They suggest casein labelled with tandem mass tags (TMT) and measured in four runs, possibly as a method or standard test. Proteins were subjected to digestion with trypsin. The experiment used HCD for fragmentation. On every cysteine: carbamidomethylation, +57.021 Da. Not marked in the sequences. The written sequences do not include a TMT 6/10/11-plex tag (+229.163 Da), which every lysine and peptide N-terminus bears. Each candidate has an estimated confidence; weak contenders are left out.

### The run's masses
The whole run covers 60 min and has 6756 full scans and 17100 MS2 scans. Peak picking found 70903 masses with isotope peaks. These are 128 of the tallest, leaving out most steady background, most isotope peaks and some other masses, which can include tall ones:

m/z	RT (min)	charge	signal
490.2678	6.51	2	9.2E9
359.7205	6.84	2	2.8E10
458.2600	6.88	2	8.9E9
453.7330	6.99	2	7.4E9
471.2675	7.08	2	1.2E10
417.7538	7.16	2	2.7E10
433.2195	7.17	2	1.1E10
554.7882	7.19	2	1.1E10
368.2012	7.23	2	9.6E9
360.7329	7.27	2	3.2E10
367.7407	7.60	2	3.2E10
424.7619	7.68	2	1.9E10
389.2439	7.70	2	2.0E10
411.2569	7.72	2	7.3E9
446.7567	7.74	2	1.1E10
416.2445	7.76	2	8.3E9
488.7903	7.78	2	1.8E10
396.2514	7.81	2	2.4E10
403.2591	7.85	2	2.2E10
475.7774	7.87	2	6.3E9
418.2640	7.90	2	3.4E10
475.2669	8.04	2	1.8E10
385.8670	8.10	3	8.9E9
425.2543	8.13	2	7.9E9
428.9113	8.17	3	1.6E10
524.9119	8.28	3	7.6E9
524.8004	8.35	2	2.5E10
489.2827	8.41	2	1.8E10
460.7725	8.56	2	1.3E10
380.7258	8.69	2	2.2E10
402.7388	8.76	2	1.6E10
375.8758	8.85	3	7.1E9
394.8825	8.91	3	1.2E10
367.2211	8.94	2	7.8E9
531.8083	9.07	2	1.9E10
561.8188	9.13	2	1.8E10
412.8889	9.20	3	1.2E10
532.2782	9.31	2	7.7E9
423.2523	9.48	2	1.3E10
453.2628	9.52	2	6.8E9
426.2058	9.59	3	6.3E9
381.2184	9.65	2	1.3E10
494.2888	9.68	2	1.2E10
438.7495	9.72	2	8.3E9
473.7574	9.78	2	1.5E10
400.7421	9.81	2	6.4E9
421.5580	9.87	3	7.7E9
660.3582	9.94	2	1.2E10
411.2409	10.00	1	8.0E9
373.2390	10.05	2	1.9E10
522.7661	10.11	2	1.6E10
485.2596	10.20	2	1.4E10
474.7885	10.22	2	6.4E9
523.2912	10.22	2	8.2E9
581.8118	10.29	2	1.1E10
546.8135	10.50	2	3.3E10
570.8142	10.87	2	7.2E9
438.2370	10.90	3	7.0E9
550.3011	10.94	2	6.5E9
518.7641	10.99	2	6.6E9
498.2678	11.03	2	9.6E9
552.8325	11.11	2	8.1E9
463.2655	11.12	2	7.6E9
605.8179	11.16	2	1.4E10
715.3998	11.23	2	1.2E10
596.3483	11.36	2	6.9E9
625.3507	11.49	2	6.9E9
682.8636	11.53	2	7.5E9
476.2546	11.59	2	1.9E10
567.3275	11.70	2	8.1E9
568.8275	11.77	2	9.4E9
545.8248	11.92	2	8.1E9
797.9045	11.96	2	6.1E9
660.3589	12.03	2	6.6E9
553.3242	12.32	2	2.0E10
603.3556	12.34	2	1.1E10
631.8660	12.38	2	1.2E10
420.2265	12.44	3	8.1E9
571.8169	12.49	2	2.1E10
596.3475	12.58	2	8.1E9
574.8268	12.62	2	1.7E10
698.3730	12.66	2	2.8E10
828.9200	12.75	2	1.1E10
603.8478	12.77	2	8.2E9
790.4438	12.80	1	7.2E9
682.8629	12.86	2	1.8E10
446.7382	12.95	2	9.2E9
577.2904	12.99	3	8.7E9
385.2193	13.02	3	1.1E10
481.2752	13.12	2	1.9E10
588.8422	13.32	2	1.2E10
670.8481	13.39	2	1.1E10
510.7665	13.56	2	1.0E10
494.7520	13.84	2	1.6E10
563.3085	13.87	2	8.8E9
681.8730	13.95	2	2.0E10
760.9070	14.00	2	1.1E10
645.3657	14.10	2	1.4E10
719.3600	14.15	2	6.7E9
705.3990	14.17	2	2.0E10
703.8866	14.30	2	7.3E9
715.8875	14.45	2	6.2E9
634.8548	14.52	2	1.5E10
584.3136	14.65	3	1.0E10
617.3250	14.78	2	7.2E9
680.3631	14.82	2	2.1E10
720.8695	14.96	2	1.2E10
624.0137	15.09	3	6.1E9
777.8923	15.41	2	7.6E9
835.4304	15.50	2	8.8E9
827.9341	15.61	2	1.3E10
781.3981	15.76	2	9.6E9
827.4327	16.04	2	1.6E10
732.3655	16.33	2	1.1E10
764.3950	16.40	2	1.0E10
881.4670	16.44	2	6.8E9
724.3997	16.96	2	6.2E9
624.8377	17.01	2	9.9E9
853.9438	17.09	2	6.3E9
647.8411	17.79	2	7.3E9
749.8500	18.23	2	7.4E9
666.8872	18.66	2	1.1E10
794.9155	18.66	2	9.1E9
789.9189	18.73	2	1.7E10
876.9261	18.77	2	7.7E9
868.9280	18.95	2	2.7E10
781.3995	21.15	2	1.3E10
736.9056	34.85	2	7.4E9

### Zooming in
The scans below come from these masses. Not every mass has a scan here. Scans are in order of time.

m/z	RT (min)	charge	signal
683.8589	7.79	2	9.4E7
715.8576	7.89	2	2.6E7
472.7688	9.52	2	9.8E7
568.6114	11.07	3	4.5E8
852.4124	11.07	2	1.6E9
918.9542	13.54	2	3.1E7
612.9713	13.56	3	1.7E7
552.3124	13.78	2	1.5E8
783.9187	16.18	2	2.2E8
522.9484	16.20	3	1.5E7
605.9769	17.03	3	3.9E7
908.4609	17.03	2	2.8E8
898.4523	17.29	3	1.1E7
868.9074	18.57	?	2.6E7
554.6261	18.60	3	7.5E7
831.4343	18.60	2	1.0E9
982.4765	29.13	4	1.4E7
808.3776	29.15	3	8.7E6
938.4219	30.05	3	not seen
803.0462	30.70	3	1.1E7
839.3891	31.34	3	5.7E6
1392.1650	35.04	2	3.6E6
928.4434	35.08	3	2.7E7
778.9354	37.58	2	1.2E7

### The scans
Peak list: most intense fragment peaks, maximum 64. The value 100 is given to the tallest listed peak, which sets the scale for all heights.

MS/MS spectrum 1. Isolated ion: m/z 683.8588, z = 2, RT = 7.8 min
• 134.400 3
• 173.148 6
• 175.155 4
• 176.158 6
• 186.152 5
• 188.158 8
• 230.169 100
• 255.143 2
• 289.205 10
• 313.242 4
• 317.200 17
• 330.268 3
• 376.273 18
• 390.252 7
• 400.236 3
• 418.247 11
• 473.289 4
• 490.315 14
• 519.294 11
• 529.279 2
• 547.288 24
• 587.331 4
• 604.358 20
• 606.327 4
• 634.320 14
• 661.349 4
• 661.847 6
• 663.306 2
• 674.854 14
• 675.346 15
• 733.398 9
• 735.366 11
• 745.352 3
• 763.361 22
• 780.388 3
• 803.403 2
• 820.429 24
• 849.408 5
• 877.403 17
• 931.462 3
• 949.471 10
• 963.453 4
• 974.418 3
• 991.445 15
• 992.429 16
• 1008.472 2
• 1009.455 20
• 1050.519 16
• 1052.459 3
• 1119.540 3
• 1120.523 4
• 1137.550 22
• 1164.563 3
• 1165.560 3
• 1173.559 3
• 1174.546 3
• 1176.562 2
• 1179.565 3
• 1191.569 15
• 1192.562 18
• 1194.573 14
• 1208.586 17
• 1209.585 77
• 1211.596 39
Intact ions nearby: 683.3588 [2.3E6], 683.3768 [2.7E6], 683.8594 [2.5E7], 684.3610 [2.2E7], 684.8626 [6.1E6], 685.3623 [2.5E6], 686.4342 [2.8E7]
Matched peaks:
- y1, 376.273
- y2, 490.315
- y3, 604.358
- y4, 733.398
- y5, 820.429
- y6, 949.471
- y7, 1050.519
- b1, 317.200
- b2, 418.247
- b3, 547.288
- b4, 634.320
- b5, 763.361
- b6, 877.403
- b7, 991.445
- y2-NH3, 473.289
- y3-NH3, 587.331
- y5-NH3, 803.403
- y6-H2O, 931.462
- b2-H2O, 400.236
- b3-H2O, 529.279
- b5-H2O, 745.352
- b7-NH3, 974.418
- a1, 289.205
- a2, 390.252
- a3, 519.294
- a4, 606.327
- a5, 735.366
- a6, 849.408
- a7, 963.453
- precursor-H2O^2+, 674.854
- precursor-NH3^2+, 675.346
- intact tag, 230.169
Putative IDs:
1. STESENNK, almost certain, 99%

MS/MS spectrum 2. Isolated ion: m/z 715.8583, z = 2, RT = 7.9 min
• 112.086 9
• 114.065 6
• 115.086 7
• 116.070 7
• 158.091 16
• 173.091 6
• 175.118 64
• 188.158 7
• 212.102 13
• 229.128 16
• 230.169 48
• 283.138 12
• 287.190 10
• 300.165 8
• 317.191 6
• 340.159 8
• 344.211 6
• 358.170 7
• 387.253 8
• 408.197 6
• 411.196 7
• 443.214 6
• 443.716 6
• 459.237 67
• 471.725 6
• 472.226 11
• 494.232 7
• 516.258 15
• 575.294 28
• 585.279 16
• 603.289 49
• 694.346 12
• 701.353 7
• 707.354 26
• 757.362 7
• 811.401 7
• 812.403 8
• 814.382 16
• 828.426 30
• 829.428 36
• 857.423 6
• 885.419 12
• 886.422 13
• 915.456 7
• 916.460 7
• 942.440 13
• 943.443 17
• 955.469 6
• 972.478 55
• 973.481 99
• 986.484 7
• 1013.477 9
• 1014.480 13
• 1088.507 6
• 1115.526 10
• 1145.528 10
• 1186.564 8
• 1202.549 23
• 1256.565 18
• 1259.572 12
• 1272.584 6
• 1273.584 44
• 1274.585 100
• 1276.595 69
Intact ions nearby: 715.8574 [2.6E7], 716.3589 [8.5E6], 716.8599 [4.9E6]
Matched peaks:
- y1, 175.118
- y3, 317.191
- y10, 828.426
- y11, 915.456
- y12, 972.478
- b1, 287.190
- b2, 344.211
- b3, 459.237
- b4, 516.258
- b5, 603.289
- b7, 757.362
- b8, 814.382
- b9, 885.419
- b10, 942.440
- b11, 1013.477
- y1-NH3, 158.091
- y2-NH3, 229.128
- y3-NH3, 300.165
- y10-NH3, 811.401
- b5-H2O, 585.279
- a5, 575.294
- a9, 857.423
- int(PGG), 212.102
- int(PGGA), 283.138
- int(PGGAG), 340.159
- int(PGGAGA), 411.196
- imm R-NH3, 112.086
- intact tag, 230.169
- b9 13C, 886.422
- y11 13C, 916.460
Putative IDs:
1. GGDGSPGGAGATAAR, almost certain, 99%

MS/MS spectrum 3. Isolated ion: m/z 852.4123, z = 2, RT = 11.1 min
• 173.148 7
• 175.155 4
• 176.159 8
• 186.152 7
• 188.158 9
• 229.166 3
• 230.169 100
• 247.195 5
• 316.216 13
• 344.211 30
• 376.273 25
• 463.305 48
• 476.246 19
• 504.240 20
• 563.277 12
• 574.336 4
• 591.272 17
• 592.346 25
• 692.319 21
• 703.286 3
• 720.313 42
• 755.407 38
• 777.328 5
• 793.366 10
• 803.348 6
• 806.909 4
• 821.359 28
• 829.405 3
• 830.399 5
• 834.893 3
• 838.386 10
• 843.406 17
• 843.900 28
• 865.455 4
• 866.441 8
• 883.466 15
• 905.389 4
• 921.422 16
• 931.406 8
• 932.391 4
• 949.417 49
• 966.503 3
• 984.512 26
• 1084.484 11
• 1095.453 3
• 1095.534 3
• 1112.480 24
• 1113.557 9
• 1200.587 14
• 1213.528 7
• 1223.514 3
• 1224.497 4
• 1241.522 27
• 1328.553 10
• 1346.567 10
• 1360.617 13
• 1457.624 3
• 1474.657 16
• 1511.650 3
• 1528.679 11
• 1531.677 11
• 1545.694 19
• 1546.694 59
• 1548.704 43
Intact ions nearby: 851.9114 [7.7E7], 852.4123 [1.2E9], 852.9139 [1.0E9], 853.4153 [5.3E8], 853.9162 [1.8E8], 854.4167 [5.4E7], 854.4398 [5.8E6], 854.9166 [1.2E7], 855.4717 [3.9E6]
Matched peaks:
- y1, 376.273
- y2, 463.305
- y3, 592.346
- y4, 755.407
- y5, 883.466
- y6, 984.512
- y7, 1113.557
- y8, 1200.587
- y9, 1360.617
- b1, 344.211
- b2, 504.240
- b3, 591.272
- b4, 720.313
- b5, 821.359
- b6, 949.417
- b7, 1112.480
- b8, 1241.522
- b9, 1328.553
- y3-H2O, 574.336
- y5-H2O, 865.455
- y5-NH3, 866.441
- y6-H2O, 966.503
- y7-H2O, 1095.534
- b4-NH3, 703.286
- b5-H2O, 803.348
- b6-H2O, 931.406
- b6-NH3, 932.391
- b7-NH3, 1095.453
- b8-H2O, 1223.514
- b8-NH3, 1224.497
- a1, 316.216
- a2, 476.246
- a3, 563.277
- a4, 692.319
- a5, 793.366
- a6, 921.422
- a7, 1084.484
- a8, 1213.528
- precursor-H2O^2+, 843.406
- precursor-NH3^2+, 843.900
- intact tag, 230.169
Putative IDs:
1. NCSETQYESK, almost certain, 99%

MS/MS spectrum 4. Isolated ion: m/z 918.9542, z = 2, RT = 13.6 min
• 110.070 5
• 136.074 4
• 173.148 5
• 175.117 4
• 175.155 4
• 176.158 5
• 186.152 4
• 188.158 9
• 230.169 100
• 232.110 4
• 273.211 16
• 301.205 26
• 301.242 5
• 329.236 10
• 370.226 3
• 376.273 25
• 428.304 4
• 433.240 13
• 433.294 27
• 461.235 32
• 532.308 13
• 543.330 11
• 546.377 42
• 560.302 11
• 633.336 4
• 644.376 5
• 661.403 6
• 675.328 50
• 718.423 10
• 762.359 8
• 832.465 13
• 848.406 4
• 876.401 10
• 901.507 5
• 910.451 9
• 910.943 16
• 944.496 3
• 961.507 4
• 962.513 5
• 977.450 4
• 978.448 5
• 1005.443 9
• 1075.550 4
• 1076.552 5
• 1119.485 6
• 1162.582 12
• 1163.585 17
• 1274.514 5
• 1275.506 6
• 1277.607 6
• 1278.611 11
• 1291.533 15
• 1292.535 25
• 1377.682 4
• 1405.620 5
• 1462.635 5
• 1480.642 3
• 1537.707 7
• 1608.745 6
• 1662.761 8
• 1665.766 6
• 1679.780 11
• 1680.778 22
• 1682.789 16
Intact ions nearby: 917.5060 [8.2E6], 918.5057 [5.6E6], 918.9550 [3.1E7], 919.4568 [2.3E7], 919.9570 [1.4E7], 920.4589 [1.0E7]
Matched peaks:
- y1, 376.273
- y2, 433.294
- y3, 546.377
- y4, 661.403
- y5, 718.423
- y6, 832.465
- y7, 961.507
- y8, 1075.550
- y9, 1162.582
- y10, 1277.607
- b1, 301.205
- b2, 461.235
- b3, 560.302
- b4, 675.328
- b5, 762.359
- b6, 876.401
- b7, 1005.443
- b8, 1119.485
- b10, 1291.533
- y4-NH3, 644.376
- b10-NH3, 1274.514
- a1, 273.211
- a2, 433.240
- a3, 532.308
- a6, 848.406
- a7, 977.450
- intact tag, 230.169
- y7 13C, 962.513
- a7 13C, 978.448
- y8 13C, 1076.552
Putative IDs:
1. ACVDSNENGDLGK, almost certain, 99%

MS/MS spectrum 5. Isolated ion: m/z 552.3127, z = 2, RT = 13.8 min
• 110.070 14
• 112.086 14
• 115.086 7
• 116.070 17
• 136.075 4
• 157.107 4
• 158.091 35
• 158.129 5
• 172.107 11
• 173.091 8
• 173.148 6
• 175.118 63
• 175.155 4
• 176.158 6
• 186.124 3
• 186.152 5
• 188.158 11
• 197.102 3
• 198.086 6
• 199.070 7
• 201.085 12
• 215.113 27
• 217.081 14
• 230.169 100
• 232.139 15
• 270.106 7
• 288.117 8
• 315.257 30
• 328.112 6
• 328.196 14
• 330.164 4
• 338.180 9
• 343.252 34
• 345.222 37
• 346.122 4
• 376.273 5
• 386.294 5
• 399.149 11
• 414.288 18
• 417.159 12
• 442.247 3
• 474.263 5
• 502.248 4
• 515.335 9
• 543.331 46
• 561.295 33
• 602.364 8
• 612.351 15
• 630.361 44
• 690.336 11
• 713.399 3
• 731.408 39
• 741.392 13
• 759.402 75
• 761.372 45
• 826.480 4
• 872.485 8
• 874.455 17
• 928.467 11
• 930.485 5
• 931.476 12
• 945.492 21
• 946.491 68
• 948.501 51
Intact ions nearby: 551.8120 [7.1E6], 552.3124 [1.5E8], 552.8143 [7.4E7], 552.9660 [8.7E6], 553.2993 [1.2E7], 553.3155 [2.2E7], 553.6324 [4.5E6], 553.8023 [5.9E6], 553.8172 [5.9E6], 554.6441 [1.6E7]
Matched peaks:
- y1, 175.118
- y2, 232.139
- y3, 345.222
- y4, 474.263
- y5, 561.295
- y6, 690.336
- y7, 761.372
- b1, 343.252
- b2, 414.288
- b3, 543.331
- b4, 630.361
- b5, 759.402
- b6, 872.485
- y1-H2O, 157.107
- y1-NH3, 158.091
- y2-NH3, 215.113
- y3-NH3, 328.196
- b4-H2O, 612.351
- b5-H2O, 741.392
- a1, 315.257
- a2, 386.294
- a3, 515.335
- a4, 602.364
- a5, 731.408
- int(AE-CO), 173.091
- int(ES-H2O), 199.070
- int(AE), 201.085
- int(ES), 217.081
- int(AES-H2O), 270.106
- int(AES), 288.117
- int(ESE-H2O), 328.112
- int(SEI), 330.164
- int(ESE), 346.122
- int(AESE), 417.159
- imm R-NH3, 112.086
- intact tag, 230.169
Putative IDs:
1. IAESEIGR, almost certain, 99%

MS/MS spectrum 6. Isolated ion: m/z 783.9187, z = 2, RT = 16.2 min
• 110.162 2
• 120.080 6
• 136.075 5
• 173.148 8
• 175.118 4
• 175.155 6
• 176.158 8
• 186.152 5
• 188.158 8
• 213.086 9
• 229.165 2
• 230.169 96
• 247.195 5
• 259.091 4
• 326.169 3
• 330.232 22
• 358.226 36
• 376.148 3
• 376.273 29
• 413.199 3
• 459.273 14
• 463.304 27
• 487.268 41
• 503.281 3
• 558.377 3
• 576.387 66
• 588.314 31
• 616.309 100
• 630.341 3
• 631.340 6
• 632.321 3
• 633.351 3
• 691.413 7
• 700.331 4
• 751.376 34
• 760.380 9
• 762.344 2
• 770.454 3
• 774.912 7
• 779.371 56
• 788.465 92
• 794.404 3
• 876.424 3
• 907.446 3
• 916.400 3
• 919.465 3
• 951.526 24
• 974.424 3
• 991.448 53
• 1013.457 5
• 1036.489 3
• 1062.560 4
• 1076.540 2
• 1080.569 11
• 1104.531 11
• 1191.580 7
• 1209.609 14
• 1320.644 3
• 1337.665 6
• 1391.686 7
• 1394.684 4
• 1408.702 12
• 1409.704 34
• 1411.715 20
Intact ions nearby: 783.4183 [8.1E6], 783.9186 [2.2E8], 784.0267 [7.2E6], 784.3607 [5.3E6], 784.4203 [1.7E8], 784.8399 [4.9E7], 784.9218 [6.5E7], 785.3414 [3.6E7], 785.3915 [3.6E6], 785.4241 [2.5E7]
Matched peaks:
- y1, 376.273
- y2, 463.304
- y3, 576.387
- y4, 691.413
- y5, 788.465
- y6, 951.526
- y7, 1080.569
- y8, 1209.609
- b1, 358.226
- b2, 487.268
- b3, 616.309
- b4, 779.371
- b5, 876.424
- b6, 991.448
- b7, 1104.531
- y3-H2O, 558.377
- y5-H2O, 770.454
- y7-H2O, 1062.560
- b4-NH3, 762.344
- b6-NH3, 974.424
- a1, 330.232
- a2, 459.273
- a3, 588.314
- a4, 751.376
- a7, 1076.540
- precursor-H2O^2+, 774.912
- int(PD), 213.086
- int(EE), 259.091
- int(PDL), 326.169
- int(YPD), 376.148
- int(PDLS), 413.199
- imm Y, 136.075
- intact tag, 230.169
Putative IDs:
1. QEEYPDLSK, almost certain, 99%

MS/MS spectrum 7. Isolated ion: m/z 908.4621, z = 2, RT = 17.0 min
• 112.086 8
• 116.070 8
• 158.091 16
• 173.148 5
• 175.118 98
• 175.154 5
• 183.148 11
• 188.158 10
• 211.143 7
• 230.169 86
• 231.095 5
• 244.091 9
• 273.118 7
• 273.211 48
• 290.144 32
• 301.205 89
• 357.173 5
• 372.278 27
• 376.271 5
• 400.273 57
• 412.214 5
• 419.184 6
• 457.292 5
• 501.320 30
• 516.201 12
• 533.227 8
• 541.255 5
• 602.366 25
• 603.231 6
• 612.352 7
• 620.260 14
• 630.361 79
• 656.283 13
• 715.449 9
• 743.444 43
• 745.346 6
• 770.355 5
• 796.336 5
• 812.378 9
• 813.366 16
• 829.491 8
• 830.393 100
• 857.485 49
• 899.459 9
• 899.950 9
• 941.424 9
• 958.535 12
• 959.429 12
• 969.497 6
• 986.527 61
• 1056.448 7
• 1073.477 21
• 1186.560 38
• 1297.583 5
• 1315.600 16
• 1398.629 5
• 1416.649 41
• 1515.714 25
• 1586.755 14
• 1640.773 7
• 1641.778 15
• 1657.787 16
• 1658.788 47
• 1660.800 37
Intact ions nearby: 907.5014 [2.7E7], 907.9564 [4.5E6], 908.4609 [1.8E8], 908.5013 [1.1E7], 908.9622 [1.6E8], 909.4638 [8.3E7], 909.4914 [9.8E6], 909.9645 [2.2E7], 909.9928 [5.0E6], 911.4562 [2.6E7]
Matched peaks:
- y1, 175.118
- y2, 290.144
- y3, 419.184
- y4, 533.227
- y5, 620.260
- y7, 830.393
- y8, 959.429
- y9, 1073.477
- y10, 1186.560
- y11, 1315.600
- y12, 1416.649
- y13, 1515.714
- b1, 301.205
- b2, 400.273
- b3, 501.320
- b4, 630.361
- b5, 743.444
- b6, 857.485
- b7, 986.527
- y1-NH3, 158.091
- y2-NH3, 273.118
- y4-NH3, 516.201
- y5-NH3, 603.231
- y7-H2O, 812.378
- y7-NH3, 813.366
- y8-H2O, 941.424
- y9-NH3, 1056.448
- y11-H2O, 1297.583
- y12-H2O, 1398.629
- b4-H2O, 612.352
- b7-NH3, 969.497
- a1, 273.211
- a2, 372.278
- a4, 602.366
- a5, 715.449
- a6, 829.491
- a7, 958.535
- precursor-H2O^2+, 899.459
- precursor-NH3^2+, 899.950
- int(PL-CO), 183.148
- int(PL), 211.143
- int(TE), 231.095
- int(NE), 244.091
- int(ELN), 357.173
- int(PLSN), 412.214
- int(PLSNE), 541.255
- int(PLSNED), 656.283
- imm R-NH3, 112.086
- intact tag, 230.169
Putative IDs:
1. AVTELNEPLSNEDR, almost certain, 99%

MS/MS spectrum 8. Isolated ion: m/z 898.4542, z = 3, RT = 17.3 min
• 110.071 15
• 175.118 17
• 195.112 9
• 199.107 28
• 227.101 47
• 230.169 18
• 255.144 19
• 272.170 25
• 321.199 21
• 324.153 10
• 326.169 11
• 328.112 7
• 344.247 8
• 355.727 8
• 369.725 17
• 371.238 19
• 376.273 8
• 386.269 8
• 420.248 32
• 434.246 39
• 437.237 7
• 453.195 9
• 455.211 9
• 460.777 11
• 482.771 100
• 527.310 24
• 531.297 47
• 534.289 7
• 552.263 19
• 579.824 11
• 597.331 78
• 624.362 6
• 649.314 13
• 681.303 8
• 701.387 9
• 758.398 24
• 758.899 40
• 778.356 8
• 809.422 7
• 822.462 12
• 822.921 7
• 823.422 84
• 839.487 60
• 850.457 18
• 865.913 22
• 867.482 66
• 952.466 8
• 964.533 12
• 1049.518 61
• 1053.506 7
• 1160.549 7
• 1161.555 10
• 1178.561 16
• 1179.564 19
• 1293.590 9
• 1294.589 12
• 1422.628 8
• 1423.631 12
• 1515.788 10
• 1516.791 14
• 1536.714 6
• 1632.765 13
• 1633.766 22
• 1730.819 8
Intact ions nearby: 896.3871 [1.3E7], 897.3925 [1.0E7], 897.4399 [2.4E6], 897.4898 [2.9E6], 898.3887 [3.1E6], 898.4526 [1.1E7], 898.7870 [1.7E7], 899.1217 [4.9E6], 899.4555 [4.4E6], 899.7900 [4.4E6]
Matched peaks:
- y1, 175.118
- y2, 272.170
- y3, 371.238
- y5, 597.331
- y7, 823.422
- y8, 952.466
- y9, 1049.518
- y10, 1178.561
- y11, 1293.590
- y12, 1422.628
- y14, 1632.765
- b1, 386.269
- b4^2+, 321.199
- b5^2+, 369.725
- b6, 867.482
- b6^2+, 434.246
- b7, 964.533
- b7^2+, 482.771
- b8^2+, 531.297
- b9^2+, 579.824
- b12, 1515.788
- b12^2+, 758.398
- b13^2+, 822.921
- y2-NH3, 255.144
- y10-H2O, 1160.549
- b3-NH3, 527.310
- b4-NH3, 624.362
- b6-NH3, 850.457
- a6, 839.487
- int(PP), 195.112
- int(PE-CO), 199.107
- int(PE), 227.101
- int(PPE), 324.153
- int(PEV), 326.169
- int(PPLE), 437.237
- int(EPEP), 453.195
- int(PLED), 455.211
- int(PPPLE), 534.289
- int(PPLED), 552.263
- int(PPPLED), 649.314
- int(PPLEDE), 681.303
- intact tag, 230.169
- b12^2+ 13C, 758.899
- y10 13C, 1179.564
- y11 13C, 1294.589
- y12 13C, 1423.631
- b12 13C, 1516.791
- y14 13C, 1633.766
Putative IDs:
1. RTGPPEPPPLEDEPEPEPEVPR, almost certain, 99%

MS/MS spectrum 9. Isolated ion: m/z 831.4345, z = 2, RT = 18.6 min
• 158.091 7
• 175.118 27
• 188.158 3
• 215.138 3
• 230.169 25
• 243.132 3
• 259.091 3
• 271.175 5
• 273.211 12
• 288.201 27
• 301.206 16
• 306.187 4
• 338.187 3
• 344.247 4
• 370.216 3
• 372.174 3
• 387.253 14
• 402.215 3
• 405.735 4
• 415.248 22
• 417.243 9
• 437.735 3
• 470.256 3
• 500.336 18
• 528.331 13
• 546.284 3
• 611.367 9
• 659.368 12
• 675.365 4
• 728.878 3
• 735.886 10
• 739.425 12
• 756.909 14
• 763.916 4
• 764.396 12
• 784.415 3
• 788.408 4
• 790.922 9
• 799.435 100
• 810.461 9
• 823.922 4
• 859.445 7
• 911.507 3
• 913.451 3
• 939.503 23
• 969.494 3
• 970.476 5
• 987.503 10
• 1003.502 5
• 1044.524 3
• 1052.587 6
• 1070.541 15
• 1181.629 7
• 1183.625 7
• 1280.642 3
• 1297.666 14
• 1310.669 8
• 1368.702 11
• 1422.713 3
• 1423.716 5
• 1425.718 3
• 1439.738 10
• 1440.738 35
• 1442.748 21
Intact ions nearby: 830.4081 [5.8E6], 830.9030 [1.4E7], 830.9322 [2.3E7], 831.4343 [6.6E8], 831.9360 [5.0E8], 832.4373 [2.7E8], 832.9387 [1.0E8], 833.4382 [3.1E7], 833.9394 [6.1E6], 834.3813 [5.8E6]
Matched peaks:
- y1, 175.118
- y2, 288.201
- y3, 417.243
- y4, 546.284
- y5, 659.368
- y6, 788.408
- y7, 859.445
- y8, 987.503
- b1, 301.206
- b2, 415.248
- b3, 528.331
- b4, 675.365
- b7, 1003.502
- y1-NH3, 158.091
- y2-NH3, 271.175
- y8-H2O, 969.494
- y8-NH3, 970.476
- y9-CH4SO, 1070.541
- y10-CH4SO, 1183.625
- y11-CH4SO, 1297.666
- b4-CH4SO, 611.367
- b5-CH4SO, 739.425
- b6-CH4SO, 810.461
- b7-CH4SO, 939.503
- b8-CH4SO, 1052.587
- b9-CH4SO, 1181.629
- b10-CH4SO, 1310.669
- a1, 273.211
- a2, 387.253
- a3, 500.336
- precursor-CH4SO^2+, 799.435
- int(EIE), 372.174
- intact tag, 230.169
Putative IDs:
1. ANLM[Oxidation]QAEIEELR, almost certain, 99%

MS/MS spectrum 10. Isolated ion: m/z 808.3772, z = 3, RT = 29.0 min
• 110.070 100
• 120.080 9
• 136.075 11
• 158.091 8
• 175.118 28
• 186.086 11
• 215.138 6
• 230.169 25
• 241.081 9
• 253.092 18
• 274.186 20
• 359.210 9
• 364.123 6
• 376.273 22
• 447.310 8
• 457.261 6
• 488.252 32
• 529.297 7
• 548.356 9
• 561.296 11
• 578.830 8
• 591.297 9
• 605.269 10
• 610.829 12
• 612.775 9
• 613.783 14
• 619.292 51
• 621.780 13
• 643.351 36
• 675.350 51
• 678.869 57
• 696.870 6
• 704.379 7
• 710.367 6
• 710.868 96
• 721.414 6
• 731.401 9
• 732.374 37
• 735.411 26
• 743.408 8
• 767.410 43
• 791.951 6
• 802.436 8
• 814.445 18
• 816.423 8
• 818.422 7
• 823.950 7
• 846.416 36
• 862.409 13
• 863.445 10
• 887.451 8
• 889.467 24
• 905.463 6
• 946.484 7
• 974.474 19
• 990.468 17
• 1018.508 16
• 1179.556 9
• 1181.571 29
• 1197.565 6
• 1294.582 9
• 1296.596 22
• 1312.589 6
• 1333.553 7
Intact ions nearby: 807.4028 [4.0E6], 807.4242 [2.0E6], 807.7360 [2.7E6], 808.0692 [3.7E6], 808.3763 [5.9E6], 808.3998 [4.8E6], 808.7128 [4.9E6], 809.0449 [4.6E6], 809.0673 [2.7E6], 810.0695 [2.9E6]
Matched peaks:
- y1, 175.118
- y2, 274.186
- y6, 731.401
- y7, 802.436
- y8, 889.467
- y9, 1018.508
- y10, 1181.571
- y11, 1296.596
- b1, 359.210
- b2, 488.252
- b3, 619.292
- b4, 732.374
- b5, 846.416
- b6, 974.474
- b8^2+, 621.780
- y1-NH3, 158.091
- b8-H2O^2+, 612.775
- a4, 704.379
- a5, 818.422
- a6, 946.484
- imm H, 110.070
- imm Y, 136.075
- intact tag, 230.169
Putative IDs:
1. EEMLNQH[Oxidation]DYESASLQEVR, highly likely, 95%

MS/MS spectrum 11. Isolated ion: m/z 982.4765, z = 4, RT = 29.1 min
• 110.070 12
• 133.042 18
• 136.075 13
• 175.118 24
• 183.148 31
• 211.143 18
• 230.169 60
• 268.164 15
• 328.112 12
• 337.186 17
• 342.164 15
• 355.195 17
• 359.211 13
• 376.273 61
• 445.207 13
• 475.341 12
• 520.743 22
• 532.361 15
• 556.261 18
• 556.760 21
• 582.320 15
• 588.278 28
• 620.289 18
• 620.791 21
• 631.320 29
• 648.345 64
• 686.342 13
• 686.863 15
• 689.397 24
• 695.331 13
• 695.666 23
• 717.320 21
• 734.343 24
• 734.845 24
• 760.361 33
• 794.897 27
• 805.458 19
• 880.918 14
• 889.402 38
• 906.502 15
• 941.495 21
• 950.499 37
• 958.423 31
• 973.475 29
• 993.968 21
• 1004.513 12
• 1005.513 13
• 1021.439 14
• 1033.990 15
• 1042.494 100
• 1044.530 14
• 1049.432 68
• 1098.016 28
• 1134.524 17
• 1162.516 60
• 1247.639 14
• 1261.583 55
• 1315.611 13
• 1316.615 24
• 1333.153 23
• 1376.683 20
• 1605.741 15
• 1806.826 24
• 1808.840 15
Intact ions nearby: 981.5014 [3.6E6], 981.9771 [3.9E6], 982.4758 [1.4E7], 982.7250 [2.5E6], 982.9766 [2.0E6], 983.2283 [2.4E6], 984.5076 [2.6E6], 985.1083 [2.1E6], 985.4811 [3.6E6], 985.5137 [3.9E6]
Matched peaks:
- y1, 376.273
- y4, 689.397
- y7, 1044.530
- y10^2+, 686.863
- y12^2+, 794.897
- y14^2+, 880.918
- y16^2+, 993.968
- y17^2+, 1042.494
- y17^3+, 695.331
- y23^2+, 1333.153
- b4, 631.320
- b5, 760.361
- b6, 889.402
- b7, 1049.432
- b8, 1162.516
- b9, 1261.583
- y17-NH3^2+, 1033.990
- y18-NH3^2+, 1098.016
- a7, 1021.439
- a8, 1134.524
- int(PL-CO), 183.148
- int(PL), 211.143
- int(PLG), 268.164
- int(PLGS), 355.195
- int(PLGSVQ), 582.320
- imm C(cam), 133.042
- intact tag, 230.169
- y17^3+ 13C, 695.666
Putative IDs:
1. SEGQEECLVPLGSVQPPEGDSETRAPEEPSEK picked at isotope +1, highly likely, 90%

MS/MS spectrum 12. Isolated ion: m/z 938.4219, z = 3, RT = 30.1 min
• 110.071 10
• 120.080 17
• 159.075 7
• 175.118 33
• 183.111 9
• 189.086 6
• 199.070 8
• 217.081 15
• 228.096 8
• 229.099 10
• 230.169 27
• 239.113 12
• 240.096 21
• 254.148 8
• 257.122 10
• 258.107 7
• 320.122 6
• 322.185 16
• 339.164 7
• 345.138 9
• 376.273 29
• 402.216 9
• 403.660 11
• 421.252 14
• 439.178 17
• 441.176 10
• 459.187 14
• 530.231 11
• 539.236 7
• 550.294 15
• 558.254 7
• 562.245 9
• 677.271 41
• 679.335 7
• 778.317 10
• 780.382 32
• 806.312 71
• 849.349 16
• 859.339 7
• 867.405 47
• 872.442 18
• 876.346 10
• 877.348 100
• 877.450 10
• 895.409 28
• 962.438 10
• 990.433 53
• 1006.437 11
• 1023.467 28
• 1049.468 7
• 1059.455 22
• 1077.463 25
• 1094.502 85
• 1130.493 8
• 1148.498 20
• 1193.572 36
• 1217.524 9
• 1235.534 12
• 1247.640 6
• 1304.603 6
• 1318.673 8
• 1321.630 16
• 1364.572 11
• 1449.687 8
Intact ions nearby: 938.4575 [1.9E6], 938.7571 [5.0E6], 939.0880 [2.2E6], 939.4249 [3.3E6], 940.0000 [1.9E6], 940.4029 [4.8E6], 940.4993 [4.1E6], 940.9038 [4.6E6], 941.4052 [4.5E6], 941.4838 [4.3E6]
Matched peaks:
- y1, 175.118
- y2, 322.185
- y3, 421.252
- y4, 550.294
- y5, 679.335
- y6, 780.382
- y7, 895.409
- y8, 1023.467
- y9, 1094.502
- y10, 1193.572
- y11, 1321.630
- y12, 1449.687
- b2, 402.216
- b3, 562.245
- b4, 677.271
- b5, 806.312
- b6, 877.348
- b7, 990.433
- b8, 1077.463
- b9, 1148.498
- b10, 1235.534
- b11, 1364.572
- y8-NH3, 1006.437
- y11-NH3, 1304.603
- b6-H2O, 859.339
- b8-H2O, 1059.455
- b9-H2O, 1130.493
- b10-H2O, 1217.524
- a5, 778.317
- a6, 849.349
- a7, 962.438
- a8, 1049.468
- int(SA), 159.075
- int(SE-CO), 189.086
- int(SE-H2O), 199.070
- int(SE), 217.081
- int(EQ-H2O), 240.096
- int(QQ), 257.122
- int(EQ), 258.107
- int(SEQ), 345.138
- imm F, 120.080
- intact tag, 230.169
Putative IDs:
1. GDCDEALSASEQQVAQDTEEVFR, almost certain, 99%

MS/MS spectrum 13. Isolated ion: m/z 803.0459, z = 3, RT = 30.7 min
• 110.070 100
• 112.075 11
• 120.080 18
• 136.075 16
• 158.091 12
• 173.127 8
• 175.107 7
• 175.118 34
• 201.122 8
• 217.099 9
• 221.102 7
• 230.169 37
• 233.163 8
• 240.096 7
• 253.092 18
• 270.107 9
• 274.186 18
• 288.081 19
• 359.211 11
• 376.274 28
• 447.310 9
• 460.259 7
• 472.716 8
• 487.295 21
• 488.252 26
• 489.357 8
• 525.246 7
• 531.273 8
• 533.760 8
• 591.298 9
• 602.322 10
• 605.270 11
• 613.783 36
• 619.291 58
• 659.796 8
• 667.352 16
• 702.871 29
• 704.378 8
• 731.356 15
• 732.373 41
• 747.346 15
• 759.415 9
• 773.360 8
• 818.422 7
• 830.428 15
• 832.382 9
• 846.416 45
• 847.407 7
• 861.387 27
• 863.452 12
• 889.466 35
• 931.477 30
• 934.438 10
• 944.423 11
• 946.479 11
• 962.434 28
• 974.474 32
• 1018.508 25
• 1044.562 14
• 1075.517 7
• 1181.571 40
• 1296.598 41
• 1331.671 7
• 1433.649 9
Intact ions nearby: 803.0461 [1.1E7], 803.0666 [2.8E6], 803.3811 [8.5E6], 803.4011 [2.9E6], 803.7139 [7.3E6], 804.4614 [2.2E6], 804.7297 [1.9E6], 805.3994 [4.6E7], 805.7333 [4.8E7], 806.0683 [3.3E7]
Against scan 10, the neutral mass is about 15.99 Da lighter. Shared peaks include scan 10's b5, b6, y1, y2, y8, y9, y10 and y11. Moved by the same mass, divided by the ion's charge: that scan's b8^2+ to 613.783.
Matched peaks:
- y1, 175.118
- y2, 274.186
- y8, 889.466
- y9, 1018.508
- y10, 1181.571
- y11, 1296.598
- y12, 1433.649
- b1, 359.211
- b2, 488.252
- b3, 619.291
- b4, 732.373
- b5, 846.416
- b6, 974.474
- b8^2+, 613.783
- y1-NH3, 158.091
- b8-NH3^2+, 605.270
- a2, 460.259
- a4, 704.378
- a5, 818.422
- a6, 946.479
- int(SL-CO), 173.127
- int(SL), 201.122
- int(HD), 253.092
- imm H, 110.070
- imm Y, 136.075
- intact tag, 230.169
Putative IDs:
1. EEMLNQHDYESASLQEVR, almost certain, 99%

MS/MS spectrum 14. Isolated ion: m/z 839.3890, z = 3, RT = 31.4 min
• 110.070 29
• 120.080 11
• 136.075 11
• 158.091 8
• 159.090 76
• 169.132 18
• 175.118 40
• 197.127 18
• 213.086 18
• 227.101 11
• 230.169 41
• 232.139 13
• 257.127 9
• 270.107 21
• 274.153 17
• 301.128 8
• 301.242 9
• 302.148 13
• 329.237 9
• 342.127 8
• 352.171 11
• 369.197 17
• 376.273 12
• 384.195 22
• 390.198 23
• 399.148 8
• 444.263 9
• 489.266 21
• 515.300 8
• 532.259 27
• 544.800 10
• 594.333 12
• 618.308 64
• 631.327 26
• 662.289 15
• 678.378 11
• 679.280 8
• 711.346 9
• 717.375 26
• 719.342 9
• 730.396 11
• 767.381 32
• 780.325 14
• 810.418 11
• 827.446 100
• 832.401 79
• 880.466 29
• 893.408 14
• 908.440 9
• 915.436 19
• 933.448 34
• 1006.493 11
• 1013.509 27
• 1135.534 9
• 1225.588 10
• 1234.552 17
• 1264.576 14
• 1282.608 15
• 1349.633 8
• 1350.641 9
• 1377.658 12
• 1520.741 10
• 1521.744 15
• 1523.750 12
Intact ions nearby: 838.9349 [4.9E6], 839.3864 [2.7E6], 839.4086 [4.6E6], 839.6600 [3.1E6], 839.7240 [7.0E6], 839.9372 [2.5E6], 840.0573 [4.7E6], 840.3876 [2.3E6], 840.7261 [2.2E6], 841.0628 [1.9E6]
Matched peaks:
- y1, 175.118
- y2, 232.139
- y3, 369.197
- y4, 532.259
- y5, 631.327
- y6, 730.396
- y7, 827.446
- y9, 1013.509
- y11, 1225.588
- y12, 1282.608
- b1, 390.198
- b2, 489.266
- b3, 618.308
- b4, 717.375
- b5, 832.401
- b6, 933.448
- b8, 1234.552
- y1-NH3, 158.091
- y3-NH3, 352.171
- y7-NH3, 810.418
- b6-H2O, 915.436
- int(PV-CO), 169.132
- int(PV), 197.127
- int(PD), 213.086
- int(EP), 227.101
- int(DGP), 270.107
- int(YH), 301.128
- int(PDGE), 399.148
- imm H, 110.070
- imm Y, 136.075
- imm W, 159.090
- intact tag, 230.169
Putative IDs:
1. CVEVDTWDGPDGEPVVYHGR, almost certain, 99%

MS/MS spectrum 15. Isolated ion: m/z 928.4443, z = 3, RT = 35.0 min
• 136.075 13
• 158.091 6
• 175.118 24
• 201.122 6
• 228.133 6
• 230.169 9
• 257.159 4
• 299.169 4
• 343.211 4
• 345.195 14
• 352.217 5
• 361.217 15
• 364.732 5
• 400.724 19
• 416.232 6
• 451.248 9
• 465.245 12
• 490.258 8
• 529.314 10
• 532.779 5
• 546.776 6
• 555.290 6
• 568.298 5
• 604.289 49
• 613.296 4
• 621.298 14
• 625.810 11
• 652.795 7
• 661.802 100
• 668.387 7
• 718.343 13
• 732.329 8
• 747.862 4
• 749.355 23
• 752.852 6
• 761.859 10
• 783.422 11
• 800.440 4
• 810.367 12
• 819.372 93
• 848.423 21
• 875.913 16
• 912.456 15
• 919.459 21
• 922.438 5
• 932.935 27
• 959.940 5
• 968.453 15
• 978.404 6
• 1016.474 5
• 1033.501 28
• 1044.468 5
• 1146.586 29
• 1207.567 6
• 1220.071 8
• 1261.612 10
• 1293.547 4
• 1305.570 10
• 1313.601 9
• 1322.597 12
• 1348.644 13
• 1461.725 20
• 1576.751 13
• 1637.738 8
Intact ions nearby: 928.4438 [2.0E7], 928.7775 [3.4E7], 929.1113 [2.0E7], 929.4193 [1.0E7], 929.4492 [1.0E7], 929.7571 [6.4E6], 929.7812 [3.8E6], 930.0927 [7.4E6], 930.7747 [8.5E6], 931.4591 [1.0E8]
Matched peaks:
- y1, 175.118
- y3, 361.217
- y4, 490.258
- y5, 621.298
- y6, 749.355
- y7, 848.423
- y8, 919.459
- y9, 1033.501
- y10, 1146.586
- y11, 1261.612
- y12, 1348.644
- y13, 1461.725
- y14, 1576.751
- y21^2+, 1220.071
- b1, 345.195
- b2, 416.232
- b3, 529.314
- b4^2+, 343.211
- b5, 800.440
- b5^2+, 400.724
- b6^2+, 465.245
- b7^2+, 546.776
- b8, 1207.567
- b8^2+, 604.289
- b9, 1322.597
- b9^2+, 661.802
- b10^2+, 718.343
- b11^2+, 761.859
- b12, 1637.738
- b12^2+, 819.372
- b13^2+, 875.913
- b14^2+, 932.935
- b15^2+, 968.453
- y1-NH3, 158.091
- y2-NH3, 257.159
- y6-NH3, 732.329
- y9-NH3, 1016.474
- b4-NH3, 668.387
- b5-NH3, 783.422
- b6-NH3, 912.456
- b9-NH3, 1305.570
- b9-H2O^2+, 652.795
- b11-H2O^2+, 752.852
- b12-H2O^2+, 810.367
- b15-NH3^2+, 959.940
- precursor-H2O^3+, 922.438
- int(LS), 201.122
- int(LN), 228.133
- int(LNA), 299.169
- imm Y, 136.075
- intact tag, 230.169
Putative IDs:
1. DALRDEYDDLSDLNAVQMESVR, almost certain, 99%

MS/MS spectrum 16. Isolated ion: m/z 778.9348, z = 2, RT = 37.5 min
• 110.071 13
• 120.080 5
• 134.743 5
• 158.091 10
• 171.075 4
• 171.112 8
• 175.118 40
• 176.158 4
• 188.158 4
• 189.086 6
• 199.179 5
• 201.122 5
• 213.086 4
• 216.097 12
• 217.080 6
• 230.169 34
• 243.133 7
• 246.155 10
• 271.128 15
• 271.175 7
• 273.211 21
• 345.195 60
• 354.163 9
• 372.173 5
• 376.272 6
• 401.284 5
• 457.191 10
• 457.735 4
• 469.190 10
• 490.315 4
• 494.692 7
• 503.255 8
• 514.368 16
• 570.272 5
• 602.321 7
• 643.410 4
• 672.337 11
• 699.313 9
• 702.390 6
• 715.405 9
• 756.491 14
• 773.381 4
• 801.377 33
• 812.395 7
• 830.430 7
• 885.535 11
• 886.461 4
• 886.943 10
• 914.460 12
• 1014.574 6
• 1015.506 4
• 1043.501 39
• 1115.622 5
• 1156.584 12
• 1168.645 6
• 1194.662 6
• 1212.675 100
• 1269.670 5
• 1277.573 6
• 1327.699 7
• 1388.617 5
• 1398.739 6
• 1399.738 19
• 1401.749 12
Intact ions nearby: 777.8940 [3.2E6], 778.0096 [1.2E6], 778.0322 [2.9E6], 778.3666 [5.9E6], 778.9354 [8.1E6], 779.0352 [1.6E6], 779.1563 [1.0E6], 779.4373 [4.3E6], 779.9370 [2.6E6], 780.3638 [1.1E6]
Matched peaks:
- y1, 175.118
- y3, 401.284
- y4, 514.368
- y5, 643.410
- y6, 756.491
- y7, 885.535
- y8, 1014.574
- y9, 1115.622
- y10, 1212.675
- b1, 345.195
- b4, 672.337
- b5, 801.377
- b6, 914.460
- b7, 1043.501
- b8, 1156.584
- b9, 1269.670
- y1-NH3, 158.091
- y2-NH3, 271.175
- y10-H2O, 1194.662
- a5, 773.381
- a6, 886.461
- a7, 1015.506
- int(EI), 243.133
- int(EEI-H2O), 354.163
- int(EEI), 372.173
- int(PTEE), 457.191
- int(PTEEI), 570.272
- int(PTEEIE), 699.313
- intact tag, 230.169
Putative IDs:
1. DPTEEIEILLR, almost certain, 99%

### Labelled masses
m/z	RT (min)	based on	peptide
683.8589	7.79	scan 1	STESENNK
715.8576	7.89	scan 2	GGDGSPGGAGATAAR
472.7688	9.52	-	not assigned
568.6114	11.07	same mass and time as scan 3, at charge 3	NCSETQYESK
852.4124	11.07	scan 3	NCSETQYESK
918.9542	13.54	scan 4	ACVDSNENGDLGK
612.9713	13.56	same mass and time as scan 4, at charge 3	ACVDSNENGDLGK
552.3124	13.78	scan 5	IAESEIGR
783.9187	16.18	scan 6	QEEYPDLSK
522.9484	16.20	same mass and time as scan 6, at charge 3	QEEYPDLSK
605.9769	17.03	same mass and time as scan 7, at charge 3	AVTELNEPLSNEDR
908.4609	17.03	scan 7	AVTELNEPLSNEDR
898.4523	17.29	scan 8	RTGPPEPPPLEDEPEPEPEVPR
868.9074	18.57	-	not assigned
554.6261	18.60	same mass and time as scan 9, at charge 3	ANLM[Oxidation]QAEIEELR
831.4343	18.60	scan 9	ANLM[Oxidation]QAEIEELR
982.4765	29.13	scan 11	SEGQEECLVPLGSVQPPEGDSETRAPEEPSEK picked at isotope +1
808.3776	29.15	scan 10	EEMLNQH[Oxidation]DYESASLQEVR
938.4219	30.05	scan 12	GDCDEALSASEQQVAQDTEEVFR
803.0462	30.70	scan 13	EEMLNQHDYESASLQEVR
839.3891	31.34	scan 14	CVEVDTWDGPDGEPVVYHGR
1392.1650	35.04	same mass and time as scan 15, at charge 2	DALRDEYDDLSDLNAVQMESVR
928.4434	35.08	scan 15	DALRDEYDDLSDLNAVQMESVR
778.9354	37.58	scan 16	DPTEEIEILLR